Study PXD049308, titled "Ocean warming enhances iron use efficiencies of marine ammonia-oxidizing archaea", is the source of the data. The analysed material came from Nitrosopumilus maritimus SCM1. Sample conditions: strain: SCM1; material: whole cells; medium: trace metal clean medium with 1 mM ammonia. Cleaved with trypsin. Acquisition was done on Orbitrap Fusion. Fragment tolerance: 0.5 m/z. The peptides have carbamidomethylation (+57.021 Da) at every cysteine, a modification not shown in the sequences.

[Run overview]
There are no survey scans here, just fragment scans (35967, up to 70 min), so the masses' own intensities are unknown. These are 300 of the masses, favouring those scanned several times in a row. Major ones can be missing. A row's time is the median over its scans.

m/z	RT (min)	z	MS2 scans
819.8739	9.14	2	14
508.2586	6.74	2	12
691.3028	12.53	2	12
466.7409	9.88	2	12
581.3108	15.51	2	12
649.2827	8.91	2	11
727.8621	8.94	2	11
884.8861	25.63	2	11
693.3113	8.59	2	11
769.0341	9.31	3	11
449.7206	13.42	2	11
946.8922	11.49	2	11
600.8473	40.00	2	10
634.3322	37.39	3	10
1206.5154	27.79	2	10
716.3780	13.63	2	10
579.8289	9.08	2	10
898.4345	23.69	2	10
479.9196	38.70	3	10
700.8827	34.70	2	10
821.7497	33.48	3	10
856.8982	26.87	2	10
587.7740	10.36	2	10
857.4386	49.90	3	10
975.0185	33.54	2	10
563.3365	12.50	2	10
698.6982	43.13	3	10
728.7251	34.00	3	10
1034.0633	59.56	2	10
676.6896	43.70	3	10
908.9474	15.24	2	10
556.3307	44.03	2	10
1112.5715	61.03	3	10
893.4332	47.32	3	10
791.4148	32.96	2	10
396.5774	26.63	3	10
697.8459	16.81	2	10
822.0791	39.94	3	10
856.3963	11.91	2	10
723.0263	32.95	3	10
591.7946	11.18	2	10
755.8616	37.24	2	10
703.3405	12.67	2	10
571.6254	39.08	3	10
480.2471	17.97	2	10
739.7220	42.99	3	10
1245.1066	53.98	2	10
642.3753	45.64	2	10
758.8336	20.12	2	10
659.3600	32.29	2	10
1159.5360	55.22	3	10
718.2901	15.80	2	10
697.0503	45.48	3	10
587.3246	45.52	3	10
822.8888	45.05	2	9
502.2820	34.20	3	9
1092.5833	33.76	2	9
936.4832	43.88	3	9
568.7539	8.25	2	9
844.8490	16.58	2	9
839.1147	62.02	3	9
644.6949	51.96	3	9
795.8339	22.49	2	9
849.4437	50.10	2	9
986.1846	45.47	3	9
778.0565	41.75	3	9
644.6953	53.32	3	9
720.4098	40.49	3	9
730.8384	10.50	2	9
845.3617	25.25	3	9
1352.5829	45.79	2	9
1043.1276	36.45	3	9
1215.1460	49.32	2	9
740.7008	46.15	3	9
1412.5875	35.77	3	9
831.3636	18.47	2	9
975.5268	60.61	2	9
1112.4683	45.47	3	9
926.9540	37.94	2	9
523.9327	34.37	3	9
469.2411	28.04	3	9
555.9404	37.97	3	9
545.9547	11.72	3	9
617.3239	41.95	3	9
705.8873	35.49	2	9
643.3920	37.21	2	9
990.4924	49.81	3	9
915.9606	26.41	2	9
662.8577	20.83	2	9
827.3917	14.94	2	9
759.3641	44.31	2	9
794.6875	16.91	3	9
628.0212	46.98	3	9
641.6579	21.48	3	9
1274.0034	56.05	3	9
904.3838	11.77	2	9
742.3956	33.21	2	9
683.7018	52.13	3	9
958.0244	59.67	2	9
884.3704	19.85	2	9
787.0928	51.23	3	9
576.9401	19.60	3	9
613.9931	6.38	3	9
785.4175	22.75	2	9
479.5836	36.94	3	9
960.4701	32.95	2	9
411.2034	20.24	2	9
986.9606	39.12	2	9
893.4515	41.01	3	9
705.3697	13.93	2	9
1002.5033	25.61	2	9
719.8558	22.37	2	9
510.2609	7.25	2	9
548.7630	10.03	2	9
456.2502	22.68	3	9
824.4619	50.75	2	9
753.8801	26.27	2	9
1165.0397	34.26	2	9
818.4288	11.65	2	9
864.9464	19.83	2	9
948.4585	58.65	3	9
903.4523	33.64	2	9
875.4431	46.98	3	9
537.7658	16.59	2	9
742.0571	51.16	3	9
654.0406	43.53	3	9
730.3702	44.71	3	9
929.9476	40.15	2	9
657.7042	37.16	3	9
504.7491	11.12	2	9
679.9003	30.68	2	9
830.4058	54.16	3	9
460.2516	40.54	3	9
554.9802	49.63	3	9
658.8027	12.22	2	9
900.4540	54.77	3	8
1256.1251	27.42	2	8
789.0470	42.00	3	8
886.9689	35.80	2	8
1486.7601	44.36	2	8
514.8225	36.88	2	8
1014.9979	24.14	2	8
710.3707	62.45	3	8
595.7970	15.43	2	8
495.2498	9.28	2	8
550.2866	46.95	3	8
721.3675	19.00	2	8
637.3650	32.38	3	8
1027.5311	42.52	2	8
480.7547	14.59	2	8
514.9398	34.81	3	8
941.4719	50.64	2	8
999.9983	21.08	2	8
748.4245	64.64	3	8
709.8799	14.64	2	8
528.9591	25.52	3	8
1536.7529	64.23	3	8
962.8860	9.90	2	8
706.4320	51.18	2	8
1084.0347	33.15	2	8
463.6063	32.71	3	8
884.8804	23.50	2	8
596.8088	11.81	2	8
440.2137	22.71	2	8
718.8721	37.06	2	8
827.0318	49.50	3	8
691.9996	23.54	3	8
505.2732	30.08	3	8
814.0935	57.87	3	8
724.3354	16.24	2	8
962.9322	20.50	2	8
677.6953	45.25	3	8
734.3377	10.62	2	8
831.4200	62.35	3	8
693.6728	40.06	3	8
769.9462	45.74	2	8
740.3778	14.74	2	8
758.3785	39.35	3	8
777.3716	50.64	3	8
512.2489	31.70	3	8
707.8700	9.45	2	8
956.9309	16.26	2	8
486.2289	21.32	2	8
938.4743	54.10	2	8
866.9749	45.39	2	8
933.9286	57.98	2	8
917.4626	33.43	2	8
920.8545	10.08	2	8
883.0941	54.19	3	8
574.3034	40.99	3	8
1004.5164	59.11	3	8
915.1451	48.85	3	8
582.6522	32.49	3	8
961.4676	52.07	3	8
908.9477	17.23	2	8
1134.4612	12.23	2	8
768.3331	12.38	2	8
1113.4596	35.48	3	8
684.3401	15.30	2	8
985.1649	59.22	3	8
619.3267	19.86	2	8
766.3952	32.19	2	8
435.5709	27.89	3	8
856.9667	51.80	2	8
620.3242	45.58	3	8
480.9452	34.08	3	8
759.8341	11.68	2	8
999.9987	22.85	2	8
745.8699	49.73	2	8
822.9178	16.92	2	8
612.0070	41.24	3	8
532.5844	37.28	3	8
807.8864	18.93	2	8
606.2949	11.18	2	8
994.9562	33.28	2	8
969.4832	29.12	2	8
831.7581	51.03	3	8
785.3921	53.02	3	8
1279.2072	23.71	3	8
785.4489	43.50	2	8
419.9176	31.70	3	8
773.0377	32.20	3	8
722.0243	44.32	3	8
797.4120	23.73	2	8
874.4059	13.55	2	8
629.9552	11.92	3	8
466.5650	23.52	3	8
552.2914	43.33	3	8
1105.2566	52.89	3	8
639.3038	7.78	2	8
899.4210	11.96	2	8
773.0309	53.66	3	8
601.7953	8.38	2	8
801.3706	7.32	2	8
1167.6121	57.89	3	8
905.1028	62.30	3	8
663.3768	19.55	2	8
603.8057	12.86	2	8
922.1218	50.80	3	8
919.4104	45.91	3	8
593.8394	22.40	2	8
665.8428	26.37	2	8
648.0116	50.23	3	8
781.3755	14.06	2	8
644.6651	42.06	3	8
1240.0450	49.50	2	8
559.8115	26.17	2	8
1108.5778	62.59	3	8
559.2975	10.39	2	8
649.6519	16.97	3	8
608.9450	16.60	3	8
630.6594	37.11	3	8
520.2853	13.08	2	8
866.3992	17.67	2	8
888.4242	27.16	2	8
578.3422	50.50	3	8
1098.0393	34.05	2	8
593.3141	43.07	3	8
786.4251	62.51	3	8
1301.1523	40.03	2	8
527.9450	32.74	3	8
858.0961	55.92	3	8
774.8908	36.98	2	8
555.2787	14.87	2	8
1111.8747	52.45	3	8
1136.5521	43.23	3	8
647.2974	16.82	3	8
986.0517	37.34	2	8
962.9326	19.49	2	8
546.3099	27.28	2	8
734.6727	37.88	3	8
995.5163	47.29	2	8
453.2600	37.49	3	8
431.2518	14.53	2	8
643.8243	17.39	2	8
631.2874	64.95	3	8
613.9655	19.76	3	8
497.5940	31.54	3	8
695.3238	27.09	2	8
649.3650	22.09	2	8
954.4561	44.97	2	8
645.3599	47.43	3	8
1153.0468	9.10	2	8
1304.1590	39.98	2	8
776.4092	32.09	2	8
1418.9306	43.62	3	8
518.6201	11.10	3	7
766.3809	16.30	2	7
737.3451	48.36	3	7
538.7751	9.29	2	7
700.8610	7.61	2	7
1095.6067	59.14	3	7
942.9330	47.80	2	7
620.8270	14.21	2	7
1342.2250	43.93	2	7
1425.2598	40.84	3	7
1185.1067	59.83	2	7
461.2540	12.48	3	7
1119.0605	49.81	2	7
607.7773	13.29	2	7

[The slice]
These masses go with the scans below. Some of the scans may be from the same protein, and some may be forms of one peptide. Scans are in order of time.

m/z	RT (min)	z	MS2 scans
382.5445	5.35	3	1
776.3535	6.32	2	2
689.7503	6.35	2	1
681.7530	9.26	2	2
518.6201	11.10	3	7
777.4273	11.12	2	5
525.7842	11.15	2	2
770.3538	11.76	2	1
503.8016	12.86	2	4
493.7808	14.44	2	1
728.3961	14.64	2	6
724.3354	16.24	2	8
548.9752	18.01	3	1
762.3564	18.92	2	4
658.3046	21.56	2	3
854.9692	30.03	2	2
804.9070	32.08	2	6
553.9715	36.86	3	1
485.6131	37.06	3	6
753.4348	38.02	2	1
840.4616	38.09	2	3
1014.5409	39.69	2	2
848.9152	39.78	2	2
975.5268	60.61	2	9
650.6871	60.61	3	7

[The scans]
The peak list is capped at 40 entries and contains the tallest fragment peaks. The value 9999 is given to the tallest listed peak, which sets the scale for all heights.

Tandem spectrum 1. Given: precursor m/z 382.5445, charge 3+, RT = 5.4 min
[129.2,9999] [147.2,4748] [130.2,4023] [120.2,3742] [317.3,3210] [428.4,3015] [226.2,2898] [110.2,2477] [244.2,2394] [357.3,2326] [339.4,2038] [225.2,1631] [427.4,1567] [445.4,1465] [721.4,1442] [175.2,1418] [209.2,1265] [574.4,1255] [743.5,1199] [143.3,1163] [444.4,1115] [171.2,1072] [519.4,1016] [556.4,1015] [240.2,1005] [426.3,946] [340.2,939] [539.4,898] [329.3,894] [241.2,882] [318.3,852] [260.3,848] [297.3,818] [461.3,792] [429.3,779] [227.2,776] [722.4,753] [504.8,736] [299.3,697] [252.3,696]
Assigned peaks:
147.2,y1
260.3,y2
317.3,y3
445.4,y4
574.4,y5
244.2,b2
357.3,b3
444.4,b4
129.2,y1-H2O
299.3,y3-H2O
428.4,y4-NH3
556.4,y5-H2O
226.2,b2-H2O
339.4,b3-H2O
426.3,b4-H2O
329.3,a3
427.4,b4-NH3 or y4-H2O
429.3,y4-NH3 isotope
Interpretation: DKISQEQGIK [0.99]

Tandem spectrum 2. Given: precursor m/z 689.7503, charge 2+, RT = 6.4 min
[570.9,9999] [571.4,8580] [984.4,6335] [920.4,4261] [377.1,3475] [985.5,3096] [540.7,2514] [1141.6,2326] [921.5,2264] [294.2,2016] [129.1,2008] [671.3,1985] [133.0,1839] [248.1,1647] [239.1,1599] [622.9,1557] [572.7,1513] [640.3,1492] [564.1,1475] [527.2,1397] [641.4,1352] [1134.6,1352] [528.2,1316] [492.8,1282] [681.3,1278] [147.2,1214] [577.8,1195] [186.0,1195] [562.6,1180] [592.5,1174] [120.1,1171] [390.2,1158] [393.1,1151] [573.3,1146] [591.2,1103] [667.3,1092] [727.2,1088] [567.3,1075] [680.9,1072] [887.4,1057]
Assigned peaks:
147.2,y1
294.2,y2
567.3,y5
727.2,y6
887.4,y7
984.4,y8
492.8,y8^2+
572.7,y9^2+
129.1,y1-H2O
377.1,b3-H2O
680.9,precursor-H2O^2+
985.5,y8 isotope
Interpretation: FSCPCCGSEM[Oxidation]K [0.99]

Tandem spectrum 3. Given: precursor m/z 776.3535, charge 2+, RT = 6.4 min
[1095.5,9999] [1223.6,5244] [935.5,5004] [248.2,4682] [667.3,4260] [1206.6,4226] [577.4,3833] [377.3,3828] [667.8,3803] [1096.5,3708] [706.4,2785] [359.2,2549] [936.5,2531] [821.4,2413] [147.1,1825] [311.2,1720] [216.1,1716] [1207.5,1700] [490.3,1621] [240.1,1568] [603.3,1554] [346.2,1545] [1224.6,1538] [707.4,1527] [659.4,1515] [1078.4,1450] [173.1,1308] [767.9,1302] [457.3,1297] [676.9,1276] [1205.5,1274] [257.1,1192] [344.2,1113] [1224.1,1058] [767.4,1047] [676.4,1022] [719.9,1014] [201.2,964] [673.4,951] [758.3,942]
Assigned peaks:
147.1,y1
248.2,y2
377.3,y3
490.3,y4
577.4,y5
706.4,y6
821.4,y7
935.5,y8
1095.5,y9
1223.6,y10
676.4,y11^2+
719.9,y12^2+
201.2,b2
457.3,b4
359.2,y3-H2O
1078.4,y9-NH3
1205.5,y10-H2O
1206.6,y10-NH3
603.3,y10-H2O^2+
667.3,y11-H2O^2+
311.2,b3-H2O
173.1,a2
767.4,precursor-H2O^2+
707.4,y6 isotope
936.5,y8 isotope
1096.5,y9 isotope
1207.5,y10-NH3 isotope
Interpretation: LSQQCNDESIETK [0.99]

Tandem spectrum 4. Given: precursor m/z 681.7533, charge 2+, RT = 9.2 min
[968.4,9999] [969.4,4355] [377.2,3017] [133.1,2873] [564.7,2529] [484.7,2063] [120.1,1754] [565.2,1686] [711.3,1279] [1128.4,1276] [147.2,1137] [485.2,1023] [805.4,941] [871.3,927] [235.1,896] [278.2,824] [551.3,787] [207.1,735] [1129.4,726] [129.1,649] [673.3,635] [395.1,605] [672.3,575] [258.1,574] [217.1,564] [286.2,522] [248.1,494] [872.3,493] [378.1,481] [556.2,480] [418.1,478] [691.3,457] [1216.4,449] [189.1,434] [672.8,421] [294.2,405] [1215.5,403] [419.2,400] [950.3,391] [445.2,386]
Compared with scan 2, the neutral mass is about 15.99 Da lighter. Shared peaks include that scan's y1. Shifted by that mass: that scan's y2 to 278.2, y5 to 551.3, y6 to 711.3, y7 to 871.3, y8 to 968.4.
Assigned peaks:
147.2,y1
278.2,y2
551.3,y5
711.3,y6
871.3,y7
968.4,y8
484.7,y8^2+
1128.4,y9
564.7,y9^2+
1215.5,y10
235.1,b2
395.1,b3
1216.4,b10
129.1,y1-H2O
950.3,y8-H2O
217.1,b2-H2O
377.2,b3-H2O
207.1,a2
672.8,precursor-H2O^2+
872.3,y7 isotope
969.4,y8 isotope
1129.4,y9 isotope
Interpretation: FSCPCCGSEMK [0.99]

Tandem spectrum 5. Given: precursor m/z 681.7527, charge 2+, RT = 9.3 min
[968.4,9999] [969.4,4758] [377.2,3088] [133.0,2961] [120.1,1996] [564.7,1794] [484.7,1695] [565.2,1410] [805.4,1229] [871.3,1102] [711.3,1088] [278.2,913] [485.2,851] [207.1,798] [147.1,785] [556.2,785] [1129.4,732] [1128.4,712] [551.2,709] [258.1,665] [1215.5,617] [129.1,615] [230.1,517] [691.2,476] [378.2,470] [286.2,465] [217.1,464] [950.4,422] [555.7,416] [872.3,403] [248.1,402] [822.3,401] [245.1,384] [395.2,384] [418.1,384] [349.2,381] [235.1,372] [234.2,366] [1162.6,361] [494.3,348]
The same precursor as scan 4 and at about the same time. Recurring here: that scan's y5, y6, y7, y8, y8^2+, y9, y9^2+ and y10.
Assigned peaks:
147.1,y1
278.2,y2
494.3,y4
551.2,y5
711.3,y6
871.3,y7
968.4,y8
484.7,y8^2+
1128.4,y9
564.7,y9^2+
1215.5,y10
235.1,b2
395.2,b3
129.1,y1-H2O
950.4,y8-H2O
217.1,b2-H2O
377.2,b3-H2O
207.1,a2
872.3,y7 isotope
969.4,y8 isotope
Interpretation: FSCPCCGSEMK [0.99]

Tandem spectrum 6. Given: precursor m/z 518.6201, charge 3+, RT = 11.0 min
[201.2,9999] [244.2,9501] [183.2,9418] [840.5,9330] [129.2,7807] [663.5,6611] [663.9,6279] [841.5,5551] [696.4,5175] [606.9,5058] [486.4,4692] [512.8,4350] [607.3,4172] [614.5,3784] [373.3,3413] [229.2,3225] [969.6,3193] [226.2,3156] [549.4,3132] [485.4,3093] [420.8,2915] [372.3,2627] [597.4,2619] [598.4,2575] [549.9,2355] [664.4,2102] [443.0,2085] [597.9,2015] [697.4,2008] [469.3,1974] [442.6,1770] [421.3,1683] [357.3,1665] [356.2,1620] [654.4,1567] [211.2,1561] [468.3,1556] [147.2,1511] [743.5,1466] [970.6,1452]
Assigned peaks:
147.2,y1
244.2,y2
372.3,y3
485.4,y4
614.5,y5
743.5,y6
840.5,y7
420.8,y7^2+
969.6,y8
549.4,y9^2+
606.9,y10^2+
663.5,y11^2+
443.0,y11^3+
229.2,b2
129.2,y1-H2O
226.2,y2-H2O
468.3,y4-NH3
597.4,y5-NH3
597.9,y10-H2O^2+
654.4,y11-H2O^2+
211.2,b2-H2O
201.2,a2
512.8,precursor-H2O^3+
841.5,y7 isotope
970.6,y8 isotope
Interpretation: EVLDKEPEELKPK [0.99]

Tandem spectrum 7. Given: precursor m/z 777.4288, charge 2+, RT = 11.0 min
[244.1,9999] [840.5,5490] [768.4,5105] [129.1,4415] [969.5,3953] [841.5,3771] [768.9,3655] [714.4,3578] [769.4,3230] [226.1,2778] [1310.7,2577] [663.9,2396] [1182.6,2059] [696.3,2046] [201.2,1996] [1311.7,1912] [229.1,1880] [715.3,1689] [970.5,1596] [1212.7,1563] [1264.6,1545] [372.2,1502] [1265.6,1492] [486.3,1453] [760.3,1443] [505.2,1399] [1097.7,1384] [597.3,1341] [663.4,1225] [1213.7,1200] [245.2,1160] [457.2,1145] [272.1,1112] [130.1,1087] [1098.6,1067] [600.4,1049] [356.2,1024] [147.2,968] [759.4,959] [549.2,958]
Same neutral mass as scan 6, in a different charge state and at about the same time. Shared peaks include that scan's b2, y1, y2, y7, y8, y9^2+ and y11^2+.
Assigned peaks:
147.2,y1
244.1,y2
840.5,y7
969.5,y8
1097.7,y9
549.2,y9^2+
1212.7,y10
663.9,y11^2+
229.1,b2
457.2,b4
714.4,b6
1182.6,b10
1310.7,b11
129.1,y1-H2O
226.1,y2-H2O
597.3,y5-NH3
696.3,b6-H2O
201.2,a2
372.2,y3 or y6^2+
768.4,precursor-H2O^2+
715.3,b6 isotope
841.5,y7 isotope
970.5,y8 isotope
1098.6,y9 isotope
1213.7,y10 isotope
1311.7,b11 isotope
Interpretation: EVLDKEPEELKPK [0.99]

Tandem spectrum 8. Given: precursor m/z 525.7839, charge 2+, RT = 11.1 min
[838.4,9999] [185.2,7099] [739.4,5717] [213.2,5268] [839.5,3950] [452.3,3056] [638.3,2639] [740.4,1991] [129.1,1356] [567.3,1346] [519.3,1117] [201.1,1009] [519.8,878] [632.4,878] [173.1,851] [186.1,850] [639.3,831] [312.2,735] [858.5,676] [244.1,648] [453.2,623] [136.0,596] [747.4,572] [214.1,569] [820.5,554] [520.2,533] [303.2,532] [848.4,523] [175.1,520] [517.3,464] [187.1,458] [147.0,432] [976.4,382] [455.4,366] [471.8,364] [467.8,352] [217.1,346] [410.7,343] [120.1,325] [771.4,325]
Assigned peaks:
175.1,y1
452.3,y4
567.3,y5
638.3,y6
739.4,y7
838.4,y8
213.2,b2
312.2,b3
820.5,y8-H2O
410.7,y8-H2O^2+
858.5,b9-H2O
185.2,a2
848.4,a9
136.0,Y immonium
453.2,y4 isotope
639.3,y6 isotope
740.4,y7 isotope
839.5,y8 isotope
Interpretation: VIVTADGGYR [0.99]

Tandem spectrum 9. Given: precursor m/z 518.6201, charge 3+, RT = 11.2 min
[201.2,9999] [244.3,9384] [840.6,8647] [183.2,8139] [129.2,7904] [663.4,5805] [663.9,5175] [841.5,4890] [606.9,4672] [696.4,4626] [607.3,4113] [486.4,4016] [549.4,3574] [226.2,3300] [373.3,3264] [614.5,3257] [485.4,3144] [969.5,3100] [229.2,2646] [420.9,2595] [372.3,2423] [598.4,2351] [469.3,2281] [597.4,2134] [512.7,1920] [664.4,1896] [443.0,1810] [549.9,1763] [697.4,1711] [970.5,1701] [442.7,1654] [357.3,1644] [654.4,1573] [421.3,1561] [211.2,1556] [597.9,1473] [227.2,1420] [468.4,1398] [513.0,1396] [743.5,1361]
The same precursor as scan 6 and at about the same time. Shared peaks include scan 6's y6, y7, y7^2+, y8, y9^2+, y10^2+, y11^2+ and y11^3+.
Assigned peaks:
244.3,y2
372.3,y3
485.4,y4
614.5,y5
743.5,y6
840.6,y7
420.9,y7^2+
969.5,y8
549.4,y9^2+
606.9,y10^2+
663.4,y11^2+
443.0,y11^3+
229.2,b2
129.2,y1-H2O
226.2,y2-H2O
468.4,y4-NH3
597.4,y5-NH3
597.9,y10-H2O^2+
654.4,y11-H2O^2+
211.2,b2-H2O
201.2,a2
512.7,precursor-H2O^3+
841.5,y7 isotope
970.5,y8 isotope
Interpretation: EVLDKEPEELKPK [0.99]

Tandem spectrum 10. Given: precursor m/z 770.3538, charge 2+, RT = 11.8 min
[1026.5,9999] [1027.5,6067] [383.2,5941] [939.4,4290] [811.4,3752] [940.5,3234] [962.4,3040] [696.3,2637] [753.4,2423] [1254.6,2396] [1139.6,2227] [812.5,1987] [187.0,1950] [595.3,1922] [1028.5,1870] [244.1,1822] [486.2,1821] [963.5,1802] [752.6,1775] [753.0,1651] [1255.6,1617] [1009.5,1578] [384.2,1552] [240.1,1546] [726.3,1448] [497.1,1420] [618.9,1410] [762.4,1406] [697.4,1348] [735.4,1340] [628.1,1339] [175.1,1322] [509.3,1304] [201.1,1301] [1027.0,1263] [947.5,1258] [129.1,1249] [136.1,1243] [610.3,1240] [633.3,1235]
Assigned peaks:
175.1,y1
595.3,y5
696.3,y6
811.4,y7
939.4,y8
1026.5,y9
1139.6,y10
1254.6,y11
628.1,y11^2+
187.0,b2
1009.5,y9-NH3
618.9,y11-H2O^2+
383.2,b4-H2O
486.2,a5
384.2,b4-H2O isotope
697.4,y6 isotope
812.5,y7 isotope
940.5,y8 isotope
1255.6,y11 isotope
Interpretation: EGVDLSQDTTAM[Oxidation]TR [0.99]

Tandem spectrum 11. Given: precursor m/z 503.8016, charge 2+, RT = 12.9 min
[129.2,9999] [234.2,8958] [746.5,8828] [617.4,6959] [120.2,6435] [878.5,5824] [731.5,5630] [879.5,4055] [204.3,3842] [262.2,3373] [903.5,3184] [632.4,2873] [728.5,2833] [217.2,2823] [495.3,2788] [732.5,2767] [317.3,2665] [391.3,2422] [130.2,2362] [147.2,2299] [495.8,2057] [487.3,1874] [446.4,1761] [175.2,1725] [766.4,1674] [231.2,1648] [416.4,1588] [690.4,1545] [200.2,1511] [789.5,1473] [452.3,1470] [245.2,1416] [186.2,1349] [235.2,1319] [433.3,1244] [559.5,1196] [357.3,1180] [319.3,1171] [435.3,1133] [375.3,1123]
Assigned peaks:
147.2,y1
204.3,y2
317.3,y3
416.4,y4
632.4,y6
731.5,y7
878.5,y8
375.3,b3
690.4,b6
129.2,y1-H2O
186.2,y2-H2O
357.3,b3-H2O
120.2,F immonium
732.5,y7 isotope
879.5,y8 isotope
Interpretation: KFVSEVIGK [0.99]

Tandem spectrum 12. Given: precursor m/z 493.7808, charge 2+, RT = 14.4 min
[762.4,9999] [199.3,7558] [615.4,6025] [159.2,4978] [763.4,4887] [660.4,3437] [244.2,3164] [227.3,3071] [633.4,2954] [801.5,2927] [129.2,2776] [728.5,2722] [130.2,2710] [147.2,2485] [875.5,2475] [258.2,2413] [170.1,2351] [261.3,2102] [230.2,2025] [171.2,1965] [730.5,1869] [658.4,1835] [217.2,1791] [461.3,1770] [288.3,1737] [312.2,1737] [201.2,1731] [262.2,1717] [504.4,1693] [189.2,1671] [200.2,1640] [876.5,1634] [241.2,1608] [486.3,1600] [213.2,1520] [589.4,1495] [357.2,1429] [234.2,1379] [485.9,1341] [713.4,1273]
Assigned peaks:
147.2,y1
244.2,y2
217.2,b2
129.2,y1-H2O
227.3,y2-NH3
199.3,b2-H2O
312.2,b3-H2O
189.2,a2
Interpretation: TDIGAIATPK [0.90]

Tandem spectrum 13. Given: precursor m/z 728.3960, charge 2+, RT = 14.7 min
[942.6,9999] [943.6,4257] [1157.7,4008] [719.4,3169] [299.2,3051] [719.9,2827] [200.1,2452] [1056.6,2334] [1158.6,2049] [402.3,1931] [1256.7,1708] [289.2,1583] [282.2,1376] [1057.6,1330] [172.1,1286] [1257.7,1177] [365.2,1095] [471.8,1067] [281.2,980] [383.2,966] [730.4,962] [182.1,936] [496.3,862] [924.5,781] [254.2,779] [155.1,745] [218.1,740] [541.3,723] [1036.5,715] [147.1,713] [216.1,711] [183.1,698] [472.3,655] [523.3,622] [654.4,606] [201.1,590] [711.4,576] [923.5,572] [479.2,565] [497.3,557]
Assigned peaks:
147.1,y1
218.1,y2
289.2,y3
402.3,y4
730.4,y7
942.6,y9
471.8,y9^2+
1056.6,y10
1157.7,y11
1256.7,y12
200.1,b2
299.2,b3
182.1,b2-H2O
281.2,b3-H2O
282.2,b3-NH3
383.2,b4-NH3
496.3,b5-H2O
923.5,b9-H2O
1036.5,b10-H2O
172.1,a2
719.4,precursor-H2O^2+
943.6,y9 isotope
1057.6,y10 isotope
1158.6,y11 isotope
1257.7,y12 isotope
Interpretation: QAVTNPDNTIIAAK [0.99]

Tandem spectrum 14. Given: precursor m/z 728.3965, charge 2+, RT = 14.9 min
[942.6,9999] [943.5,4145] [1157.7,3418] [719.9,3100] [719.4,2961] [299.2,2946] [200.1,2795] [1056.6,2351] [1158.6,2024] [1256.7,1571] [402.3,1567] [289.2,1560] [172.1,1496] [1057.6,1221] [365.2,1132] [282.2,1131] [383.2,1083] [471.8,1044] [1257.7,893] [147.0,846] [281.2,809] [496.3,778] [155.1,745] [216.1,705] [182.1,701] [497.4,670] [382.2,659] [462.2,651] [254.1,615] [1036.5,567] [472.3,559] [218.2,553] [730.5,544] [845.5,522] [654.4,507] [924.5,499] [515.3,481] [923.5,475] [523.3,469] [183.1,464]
Same precursor as scan 13 and at about the same time. Shared peaks include that scan's y3, y4, y7, y9, y9^2+, y10, y11 and y12.
Assigned peaks:
147.0,y1
218.2,y2
289.2,y3
402.3,y4
515.3,y5
730.5,y7
845.5,y8
942.6,y9
471.8,y9^2+
1056.6,y10
1157.7,y11
1256.7,y12
200.1,b2
299.2,b3
182.1,b2-H2O
281.2,b3-H2O
282.2,b3-NH3
382.2,b4-H2O
383.2,b4-NH3
496.3,b5-H2O
923.5,b9-H2O
1036.5,b10-H2O
172.1,a2
719.4,precursor-H2O^2+
943.5,y9 isotope
1057.6,y10 isotope
1158.6,y11 isotope
1257.7,y12 isotope
Interpretation: QAVTNPDNTIIAAK [0.99]

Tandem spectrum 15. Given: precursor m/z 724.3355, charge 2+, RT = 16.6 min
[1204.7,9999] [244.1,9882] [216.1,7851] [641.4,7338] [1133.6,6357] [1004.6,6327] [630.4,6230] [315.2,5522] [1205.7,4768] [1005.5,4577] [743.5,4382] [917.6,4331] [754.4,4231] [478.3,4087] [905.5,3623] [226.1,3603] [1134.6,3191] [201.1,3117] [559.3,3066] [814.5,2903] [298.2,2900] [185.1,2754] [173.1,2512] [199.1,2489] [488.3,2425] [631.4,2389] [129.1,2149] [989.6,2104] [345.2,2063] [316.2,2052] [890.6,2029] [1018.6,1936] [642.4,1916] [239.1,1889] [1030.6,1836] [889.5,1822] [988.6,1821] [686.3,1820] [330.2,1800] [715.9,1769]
Assigned peaks:
478.3,y4
641.4,y5
754.4,y6
917.6,y7
1004.6,y8
1133.6,y9
1204.7,y10
244.1,b2
315.2,b3
129.1,y1-H2O
226.1,b2-H2O
298.2,b3-NH3
216.1,a2
642.4,y5 isotope
1005.5,y8 isotope
1134.6,y9 isotope
1205.7,y10 isotope
Interpretation: NEAESYIYTTEK [0.99]

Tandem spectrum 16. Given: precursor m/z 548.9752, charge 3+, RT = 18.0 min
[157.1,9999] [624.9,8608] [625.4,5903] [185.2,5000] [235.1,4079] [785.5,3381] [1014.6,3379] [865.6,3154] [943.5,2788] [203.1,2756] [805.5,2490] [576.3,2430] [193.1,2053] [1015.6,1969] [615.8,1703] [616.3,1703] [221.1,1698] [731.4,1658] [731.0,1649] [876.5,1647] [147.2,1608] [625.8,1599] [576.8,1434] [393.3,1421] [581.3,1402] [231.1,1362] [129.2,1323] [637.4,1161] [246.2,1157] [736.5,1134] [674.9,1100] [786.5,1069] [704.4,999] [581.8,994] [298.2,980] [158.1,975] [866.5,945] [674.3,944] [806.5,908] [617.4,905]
Assigned peaks:
147.2,y1
617.4,y6
785.5,y8
393.3,y8^2+
943.5,y10
1014.6,y11
576.3,y12^2+
624.9,y13^2+
674.3,y14^2+
731.0,y15^2+
185.2,b2
298.2,b3
129.2,y1-H2O
615.8,y13-H2O^2+
157.1,a2
786.5,y8 isotope
1015.6,y11 isotope
Interpretation: AILVPHAGTPAGDNALK [0.99]

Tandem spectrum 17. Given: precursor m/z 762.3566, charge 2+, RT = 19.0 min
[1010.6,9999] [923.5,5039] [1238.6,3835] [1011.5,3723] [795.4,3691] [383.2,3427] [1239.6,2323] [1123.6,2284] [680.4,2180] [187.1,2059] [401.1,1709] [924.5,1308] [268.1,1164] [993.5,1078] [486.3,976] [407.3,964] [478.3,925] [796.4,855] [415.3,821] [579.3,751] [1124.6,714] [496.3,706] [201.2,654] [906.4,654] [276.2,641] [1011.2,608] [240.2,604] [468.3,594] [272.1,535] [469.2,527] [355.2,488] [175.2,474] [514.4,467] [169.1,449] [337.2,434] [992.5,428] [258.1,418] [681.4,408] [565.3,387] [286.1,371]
Compared with scan 10, this peptide measures about 15.99 Da lighter. The peaks in common include scan 10's b2 and y1. Moved by the same mass: scan 10's y5 to 579.3, y6 to 680.4, y7 to 795.4, y8 to 923.5, y9 to 1010.6.
Assigned peaks:
175.2,y1
276.2,y2
407.3,y3
478.3,y4
579.3,y5
680.4,y6
795.4,y7
923.5,y8
1010.6,y9
1123.6,y10
1238.6,y11
187.1,b2
286.1,b3
401.1,b4
514.4,b5
906.4,y8-NH3
992.5,y9-H2O
993.5,y9-NH3
169.1,b2-H2O
268.1,b3-H2O
383.2,b4-H2O
496.3,b5-H2O
258.1,a3
486.3,a5
681.4,y6 isotope
796.4,y7 isotope
924.5,y8 isotope
1124.6,y10 isotope
1239.6,y11 isotope
Interpretation: EGVDLSQDTTAMTR [0.99]

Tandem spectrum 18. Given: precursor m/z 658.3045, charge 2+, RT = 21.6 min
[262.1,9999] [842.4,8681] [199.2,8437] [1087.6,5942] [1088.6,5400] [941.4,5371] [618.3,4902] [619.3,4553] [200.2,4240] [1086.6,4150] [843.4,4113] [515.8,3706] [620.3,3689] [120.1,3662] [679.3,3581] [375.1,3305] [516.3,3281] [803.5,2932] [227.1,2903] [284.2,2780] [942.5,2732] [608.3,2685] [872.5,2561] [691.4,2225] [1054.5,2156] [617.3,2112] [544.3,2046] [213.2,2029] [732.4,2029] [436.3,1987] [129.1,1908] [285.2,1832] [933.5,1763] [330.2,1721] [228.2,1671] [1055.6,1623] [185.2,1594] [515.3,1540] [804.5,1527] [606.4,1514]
Assigned peaks:
436.3,y3
608.3,y5
679.3,y6
842.4,y7
941.4,y8
1054.5,y9
262.1,b2
375.1,b3
129.1,y1-H2O
691.4,b6-NH3
843.4,y7 isotope
942.5,y8 isotope
1055.6,y9 isotope
Interpretation: FNIVYAGDCEK [0.99]

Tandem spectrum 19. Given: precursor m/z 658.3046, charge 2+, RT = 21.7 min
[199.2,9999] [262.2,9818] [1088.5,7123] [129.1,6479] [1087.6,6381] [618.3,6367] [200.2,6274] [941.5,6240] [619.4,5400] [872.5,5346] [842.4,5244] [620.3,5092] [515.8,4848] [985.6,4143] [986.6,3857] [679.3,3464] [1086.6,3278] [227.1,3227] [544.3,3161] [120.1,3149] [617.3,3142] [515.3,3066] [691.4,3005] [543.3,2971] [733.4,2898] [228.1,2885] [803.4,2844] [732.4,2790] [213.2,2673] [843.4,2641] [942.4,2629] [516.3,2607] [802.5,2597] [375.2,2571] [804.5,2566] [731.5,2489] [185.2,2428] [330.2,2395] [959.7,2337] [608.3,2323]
The same precursor as scan 18 and at about the same time. The peaks in common include scan 18's b2, b3, y5, y6, y7 and y8.
Assigned peaks:
608.3,y5
679.3,y6
842.4,y7
941.5,y8
262.2,b2
375.2,b3
129.1,y1-H2O
843.4,y7 isotope
942.4,y8 isotope
Interpretation: FNIVYAGDCEK [0.99]

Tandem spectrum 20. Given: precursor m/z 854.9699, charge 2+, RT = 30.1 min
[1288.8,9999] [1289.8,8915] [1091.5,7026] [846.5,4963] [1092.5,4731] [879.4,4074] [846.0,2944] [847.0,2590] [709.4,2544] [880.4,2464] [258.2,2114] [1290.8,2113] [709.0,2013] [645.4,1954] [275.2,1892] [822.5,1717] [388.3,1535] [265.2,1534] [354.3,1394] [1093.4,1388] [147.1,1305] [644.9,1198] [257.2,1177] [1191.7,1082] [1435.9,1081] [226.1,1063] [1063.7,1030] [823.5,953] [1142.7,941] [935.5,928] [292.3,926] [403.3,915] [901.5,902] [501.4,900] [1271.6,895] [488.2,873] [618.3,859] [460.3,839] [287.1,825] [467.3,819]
Assigned peaks:
147.1,y1
275.2,y2
388.3,y3
501.4,y4
822.5,y7
935.5,y8
1063.7,y9
1191.7,y10
1288.8,y11
644.9,y11^2+
257.2,y2-H2O
258.2,y2-NH3
1271.6,y11-NH3
403.3,b3-H2O
265.2,a2
618.3,a5
846.0,precursor-H2O^2+
823.5,y7 isotope
1289.8,y11 isotope
Interpretation: EYKPQQISSFILQK [0.99]

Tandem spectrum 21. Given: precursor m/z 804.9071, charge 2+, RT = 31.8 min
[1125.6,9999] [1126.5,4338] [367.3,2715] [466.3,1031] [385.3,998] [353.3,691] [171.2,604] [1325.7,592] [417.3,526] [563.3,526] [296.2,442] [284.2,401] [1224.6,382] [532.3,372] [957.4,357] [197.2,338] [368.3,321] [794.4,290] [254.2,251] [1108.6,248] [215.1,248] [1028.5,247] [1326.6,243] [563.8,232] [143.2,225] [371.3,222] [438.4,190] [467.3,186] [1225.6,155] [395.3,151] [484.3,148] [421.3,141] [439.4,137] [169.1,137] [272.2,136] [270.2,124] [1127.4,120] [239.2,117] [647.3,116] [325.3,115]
Assigned peaks:
417.3,y3
532.3,y4
647.3,y5
794.4,y6
957.4,y7
1028.5,y8
1125.6,y9
563.8,y9^2+
1224.6,y10
1325.7,y11
171.2,b2
284.2,b3
385.3,b4
484.3,b5
1108.6,y9-NH3
367.3,b4-H2O
466.3,b5-H2O
143.2,a2
1126.5,y9 isotope
1225.6,y10 isotope
1326.6,y11 isotope
Interpretation: AVITVPAYFDDNQR [0.99]

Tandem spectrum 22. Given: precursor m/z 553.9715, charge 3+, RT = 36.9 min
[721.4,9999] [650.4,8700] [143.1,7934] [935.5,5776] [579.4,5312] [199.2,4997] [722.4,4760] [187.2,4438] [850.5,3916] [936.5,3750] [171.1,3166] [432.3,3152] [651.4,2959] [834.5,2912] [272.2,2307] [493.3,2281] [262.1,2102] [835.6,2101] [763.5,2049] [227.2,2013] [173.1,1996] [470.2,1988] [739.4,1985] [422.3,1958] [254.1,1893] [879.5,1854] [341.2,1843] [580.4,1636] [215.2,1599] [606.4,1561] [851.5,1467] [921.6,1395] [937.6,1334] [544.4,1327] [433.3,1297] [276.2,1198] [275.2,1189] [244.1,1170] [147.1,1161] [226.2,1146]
Assigned peaks:
147.1,y1
262.1,y2
432.3,y4
579.4,y5
650.4,y6
763.5,y7
850.5,y8
921.6,y9
227.2,b2
341.2,b3
171.1,b3^2+
470.2,b4
739.4,b7
244.1,y2-H2O
721.4,b7-H2O
879.5,b9-H2O
199.2,a2
580.4,y5 isotope
651.4,y6 isotope
722.4,b7-H2O isotope
851.5,y8 isotope
Interpretation: IINEPTAASLAFGLDK [0.99]

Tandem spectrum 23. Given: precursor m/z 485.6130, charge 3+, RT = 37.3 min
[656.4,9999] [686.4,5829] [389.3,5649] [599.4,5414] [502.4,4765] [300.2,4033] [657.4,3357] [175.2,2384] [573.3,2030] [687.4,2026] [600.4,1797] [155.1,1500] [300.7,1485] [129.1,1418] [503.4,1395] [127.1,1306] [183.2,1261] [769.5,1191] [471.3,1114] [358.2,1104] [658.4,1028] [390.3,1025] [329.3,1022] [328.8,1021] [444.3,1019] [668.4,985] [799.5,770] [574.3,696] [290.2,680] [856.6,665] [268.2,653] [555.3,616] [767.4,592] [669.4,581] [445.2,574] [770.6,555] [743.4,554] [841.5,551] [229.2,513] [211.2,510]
Assigned peaks:
175.2,y1
290.2,y2
389.3,y3
502.4,y4
599.4,y5
300.2,y5^2+
656.4,y6
328.8,y6^2+
769.5,y7
329.3,b3
444.3,b4
573.3,b5
686.4,b6
799.5,b7
856.6,b8
668.4,b6-H2O
390.3,y3 isotope
503.4,y4 isotope
600.4,y5 isotope
657.4,y6 isotope
687.4,b6 isotope
770.6,y7 isotope
Interpretation: SKLDELIGPIVDR [0.99]

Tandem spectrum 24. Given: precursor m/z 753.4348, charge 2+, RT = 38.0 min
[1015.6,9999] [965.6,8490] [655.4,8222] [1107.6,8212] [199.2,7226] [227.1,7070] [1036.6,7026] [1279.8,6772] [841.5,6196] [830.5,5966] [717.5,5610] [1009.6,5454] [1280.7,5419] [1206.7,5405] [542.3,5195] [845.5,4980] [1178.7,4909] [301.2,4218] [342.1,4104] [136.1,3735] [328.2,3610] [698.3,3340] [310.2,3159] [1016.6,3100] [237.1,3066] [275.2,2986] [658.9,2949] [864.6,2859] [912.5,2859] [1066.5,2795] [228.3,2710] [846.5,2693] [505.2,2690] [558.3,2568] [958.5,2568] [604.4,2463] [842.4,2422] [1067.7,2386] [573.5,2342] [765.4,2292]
Assigned peaks:
275.2,y2
604.4,y5
717.5,y6
830.5,y7
958.5,y8
1015.6,y9
1178.7,y10
1279.8,y11
227.1,b2
328.2,b3
310.2,b3-H2O
199.2,a2
136.1,Y immonium
1016.6,y9 isotope
1280.7,y11 isotope
Interpretation: ILTYGQILTEVQK [0.99]

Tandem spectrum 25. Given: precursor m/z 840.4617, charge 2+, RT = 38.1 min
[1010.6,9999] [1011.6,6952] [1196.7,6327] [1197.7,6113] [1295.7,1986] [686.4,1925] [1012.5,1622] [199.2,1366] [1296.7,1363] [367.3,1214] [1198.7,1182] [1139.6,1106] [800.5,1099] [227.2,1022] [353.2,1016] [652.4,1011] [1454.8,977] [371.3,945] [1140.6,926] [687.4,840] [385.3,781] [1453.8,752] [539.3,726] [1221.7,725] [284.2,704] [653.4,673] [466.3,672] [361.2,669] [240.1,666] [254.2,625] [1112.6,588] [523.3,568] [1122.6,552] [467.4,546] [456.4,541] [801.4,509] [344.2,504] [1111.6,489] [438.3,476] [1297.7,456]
Assigned peaks:
361.2,y2
686.4,y5
800.5,y6
1010.6,y8
1139.6,y9
1196.7,y10
1295.7,y11
1453.8,y13
227.2,b2
284.2,b3
385.3,b4
344.2,y2-NH3
1122.6,y9-NH3
367.3,b4-H2O
466.3,b5-H2O
523.3,b6-H2O
652.4,b7-H2O
199.2,a2
456.4,a5
687.4,y5 isotope
801.4,y6 isotope
1011.6,y8 isotope
1140.6,y9 isotope
1296.7,y11 isotope
Interpretation: LLGTVGEPINPEVWR [0.99]

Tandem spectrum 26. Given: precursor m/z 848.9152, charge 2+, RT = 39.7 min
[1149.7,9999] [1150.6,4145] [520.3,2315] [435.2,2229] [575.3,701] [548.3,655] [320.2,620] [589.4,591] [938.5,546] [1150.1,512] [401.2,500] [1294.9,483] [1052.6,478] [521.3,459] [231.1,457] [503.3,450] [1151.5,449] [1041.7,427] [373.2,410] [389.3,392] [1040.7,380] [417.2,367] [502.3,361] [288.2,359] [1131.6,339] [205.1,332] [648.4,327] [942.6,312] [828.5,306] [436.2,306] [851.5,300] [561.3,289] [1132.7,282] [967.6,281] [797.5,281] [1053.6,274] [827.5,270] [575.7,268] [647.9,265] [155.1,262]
Assigned peaks:
288.2,y2
389.3,y3
589.4,y5
851.5,y7
938.5,y8
1052.6,y9
1149.7,y10
575.3,y10^2+
205.1,b2
320.2,b3
435.2,b4
548.3,b5
1131.6,y10-H2O
828.5,b8-H2O
520.3,a5
436.2,b4 isotope
1053.6,y9 isotope
Interpretation: FGDDIPNSFDLSTLR [0.99]

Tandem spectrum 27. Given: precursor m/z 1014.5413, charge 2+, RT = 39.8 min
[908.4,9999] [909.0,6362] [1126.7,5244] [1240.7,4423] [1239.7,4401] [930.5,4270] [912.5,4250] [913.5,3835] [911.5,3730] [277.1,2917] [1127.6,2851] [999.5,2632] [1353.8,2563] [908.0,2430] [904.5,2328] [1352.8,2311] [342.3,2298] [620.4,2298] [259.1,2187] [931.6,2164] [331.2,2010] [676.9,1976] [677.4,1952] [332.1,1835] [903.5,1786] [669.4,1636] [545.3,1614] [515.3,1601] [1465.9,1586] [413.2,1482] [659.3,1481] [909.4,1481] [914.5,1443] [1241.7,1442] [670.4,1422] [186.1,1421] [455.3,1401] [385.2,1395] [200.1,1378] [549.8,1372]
Assigned peaks:
669.4,b6
930.5,b8
1126.7,b10
1239.7,b11
620.4,b11^2+
1352.8,b12
676.9,b12^2+
1465.9,b13
331.2,y3-H2O
545.3,y5-H2O
659.3,y6-NH3
912.5,b8-H2O
200.1,a2
999.5,a9
931.6,b8 isotope
1127.6,b10 isotope
Interpretation: KVVENVTCPVILLDVDNT [0.90]

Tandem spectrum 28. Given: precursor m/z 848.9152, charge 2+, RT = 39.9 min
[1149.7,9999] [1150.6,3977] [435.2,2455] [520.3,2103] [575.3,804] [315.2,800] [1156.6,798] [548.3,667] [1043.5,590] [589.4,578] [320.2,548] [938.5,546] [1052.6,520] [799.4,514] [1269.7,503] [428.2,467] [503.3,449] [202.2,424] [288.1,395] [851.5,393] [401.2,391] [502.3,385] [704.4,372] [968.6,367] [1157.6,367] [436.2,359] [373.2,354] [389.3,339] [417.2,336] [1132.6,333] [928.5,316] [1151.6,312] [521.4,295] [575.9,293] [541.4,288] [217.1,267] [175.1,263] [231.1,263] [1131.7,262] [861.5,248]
The same precursor as scan 26 and at about the same time. Recurring here: that scan's y2, y3, y5, y7, y8, y9, y10 and y10^2+.
Assigned peaks:
175.1,y1
288.1,y2
389.3,y3
589.4,y5
704.4,y6
851.5,y7
938.5,y8
1052.6,y9
1149.7,y10
575.3,y10^2+
320.2,b3
435.2,b4
548.3,b5
1131.7,y10-H2O
1132.6,y10-NH3
417.2,b4-H2O
520.3,a5
436.2,b4 isotope
1150.6,y10 isotope
Interpretation: FGDDIPNSFDLSTLR [0.99]

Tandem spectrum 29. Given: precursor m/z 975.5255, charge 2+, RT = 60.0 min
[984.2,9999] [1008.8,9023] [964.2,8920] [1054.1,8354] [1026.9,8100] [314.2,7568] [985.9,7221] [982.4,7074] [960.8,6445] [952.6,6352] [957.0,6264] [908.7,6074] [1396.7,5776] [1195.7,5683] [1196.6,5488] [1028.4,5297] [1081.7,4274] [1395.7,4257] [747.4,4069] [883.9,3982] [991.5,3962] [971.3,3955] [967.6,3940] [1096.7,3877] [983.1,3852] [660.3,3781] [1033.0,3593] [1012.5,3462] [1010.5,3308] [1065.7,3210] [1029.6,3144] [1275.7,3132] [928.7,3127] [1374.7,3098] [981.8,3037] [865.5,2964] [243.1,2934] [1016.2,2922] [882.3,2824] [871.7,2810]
Assigned peaks:
982.4,y8
1096.7,y9
1195.7,y10
1395.7,y12
243.1,b2
314.2,b3
Interpretation: LEALQSIVNEVTTELYK [0.90]

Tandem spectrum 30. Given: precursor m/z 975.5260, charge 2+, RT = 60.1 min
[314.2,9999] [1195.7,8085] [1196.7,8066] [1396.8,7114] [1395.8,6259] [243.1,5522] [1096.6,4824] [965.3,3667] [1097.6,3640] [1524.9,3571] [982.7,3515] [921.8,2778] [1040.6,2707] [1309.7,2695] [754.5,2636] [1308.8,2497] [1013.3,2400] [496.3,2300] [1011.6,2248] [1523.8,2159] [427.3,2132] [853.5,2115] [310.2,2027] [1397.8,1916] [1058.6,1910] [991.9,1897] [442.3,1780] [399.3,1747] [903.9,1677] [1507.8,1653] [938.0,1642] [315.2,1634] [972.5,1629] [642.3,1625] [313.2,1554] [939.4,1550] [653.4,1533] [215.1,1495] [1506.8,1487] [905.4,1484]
The same precursor as scan 29 and at about the same time. Shared peaks include that scan's b2, b3, y8, y9, y10 and y12.
Assigned peaks:
310.2,y2
653.4,y5
754.5,y6
853.5,y7
982.7,y8
1096.6,y9
1195.7,y10
1308.8,y11
1395.8,y12
1523.8,y13
243.1,b2
314.2,b3
427.3,b4
642.3,b6
1506.8,y13-NH3
215.1,a2
399.3,a4
1507.8,y13-NH3 isotope
Interpretation: LEALQSIVNEVTTELYK [0.99]

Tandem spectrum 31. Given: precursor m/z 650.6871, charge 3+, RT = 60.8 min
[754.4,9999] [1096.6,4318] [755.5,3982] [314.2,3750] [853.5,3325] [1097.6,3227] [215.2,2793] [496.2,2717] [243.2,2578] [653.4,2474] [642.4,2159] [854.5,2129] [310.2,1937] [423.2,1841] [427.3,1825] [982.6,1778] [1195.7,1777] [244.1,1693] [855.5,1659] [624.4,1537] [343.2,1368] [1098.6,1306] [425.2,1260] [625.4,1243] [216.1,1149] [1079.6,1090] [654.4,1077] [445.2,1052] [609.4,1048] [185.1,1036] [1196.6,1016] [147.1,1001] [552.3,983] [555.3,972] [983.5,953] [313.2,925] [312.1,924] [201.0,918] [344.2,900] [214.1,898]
The same neutral mass as scan 30, at another charge. Recurring here: scan 30's b6, y2, y5, y6, y7, y8, y9 and y10.
Assigned peaks:
147.1,y1
310.2,y2
423.2,y3
552.3,y4
653.4,y5
754.4,y6
853.5,y7
982.6,y8
1096.6,y9
1195.7,y10
243.2,b2
314.2,b3
427.3,b4
555.3,b5
642.4,b6
624.4,b6-H2O
215.2,a2
1079.6,b10-H2O or y9-NH3
654.4,y5 isotope
983.5,y8 isotope
Interpretation: LEALQSIVNEVTTELYK [0.99]

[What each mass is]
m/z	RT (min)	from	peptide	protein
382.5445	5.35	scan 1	DKISQEQGIK	dnaK
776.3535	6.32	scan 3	LSQQCNDESIETK	UspA domain protein (A9A3H6)
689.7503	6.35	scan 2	FSCPCCGSEM[Oxidation]K	Uncharacterized protein (A9A5T5)
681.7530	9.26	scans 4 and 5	FSCPCCGSEMK	Uncharacterized protein (A9A5T5)
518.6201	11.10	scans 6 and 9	EVLDKEPEELKPK	dnaK
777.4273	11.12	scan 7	EVLDKEPEELKPK	dnaK
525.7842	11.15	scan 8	VIVTADGGYR	Acetate--CoA ligase (A9A4A8)
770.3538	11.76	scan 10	EGVDLSQDTTAM[Oxidation]TR	dnaK
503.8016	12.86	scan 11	KFVSEVIGK	dnaK
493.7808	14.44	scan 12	TDIGAIATPK	Acetate--CoA ligase (A9A4A8)
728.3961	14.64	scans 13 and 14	QAVTNPDNTIIAAK	dnaK
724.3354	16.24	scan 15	NEAESYIYTTEK	dnaK
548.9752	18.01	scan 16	AILVPHAGTPAGDNALK	UspA domain protein (A9A3H6)
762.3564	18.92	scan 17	EGVDLSQDTTAMTR	dnaK
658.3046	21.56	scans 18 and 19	FNIVYAGDCEK	Uncharacterized protein (A9A5T5)
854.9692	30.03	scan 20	EYKPQQISSFILQK	dnaK
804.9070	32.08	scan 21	AVITVPAYFDDNQR	dnaK
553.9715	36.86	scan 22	IINEPTAASLAFGLDK	dnaK
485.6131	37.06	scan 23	SKLDELIGPIVDR	dnaK
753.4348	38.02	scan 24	ILTYGQILTEVQK	Acetate--CoA ligase (A9A4A8)
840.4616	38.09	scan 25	LLGTVGEPINPEVWR	Acetate--CoA ligase (A9A4A8)
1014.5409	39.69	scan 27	KVVENVTCPVILLDVDNT	UspA domain protein (A9A3H6)
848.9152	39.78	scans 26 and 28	FGDDIPNSFDLSTLR	Acetate--CoA ligase (A9A4A8)
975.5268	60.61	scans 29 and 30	LEALQSIVNEVTTELYK	dnaK
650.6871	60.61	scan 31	LEALQSIVNEVTTELYK	dnaK

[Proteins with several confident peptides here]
- Scans 1, 6, 7, 9, 10, 11, 13, 14, 15, 17, 20, 21, 22, 23, 29, 30 and 31: 11 peptides of Chaperone protein DnaK (dnaK, A9A135). These scans cover residues 61-74, 89-102, 118-131, 148-163, 224-237, 280-292, 328-336, 515-526, 534-543 and 553-582 of its 636 residues.
- Scans 2, 4, 5, 18 and 19: 2 peptides of Uncharacterized protein (Nmar_1194, A9A5T5). These scans cover residues 51-61 and 140-150 of its 175 residues.
- Scans 3, 16 and 27: 3 peptides of UspA domain protein (Nmar_1012, A9A3H6). These scans cover residues 4-20, 81-93 and 140-157 of its 157 residues.
- Scans 8, 12, 24, 25, 26 and 28: 5 peptides of Acetate--CoA ligase (Nmar_0701, A9A4A8). These scans cover residues 91-103, 166-175, 348-377 and 569-578 of its 638 residues.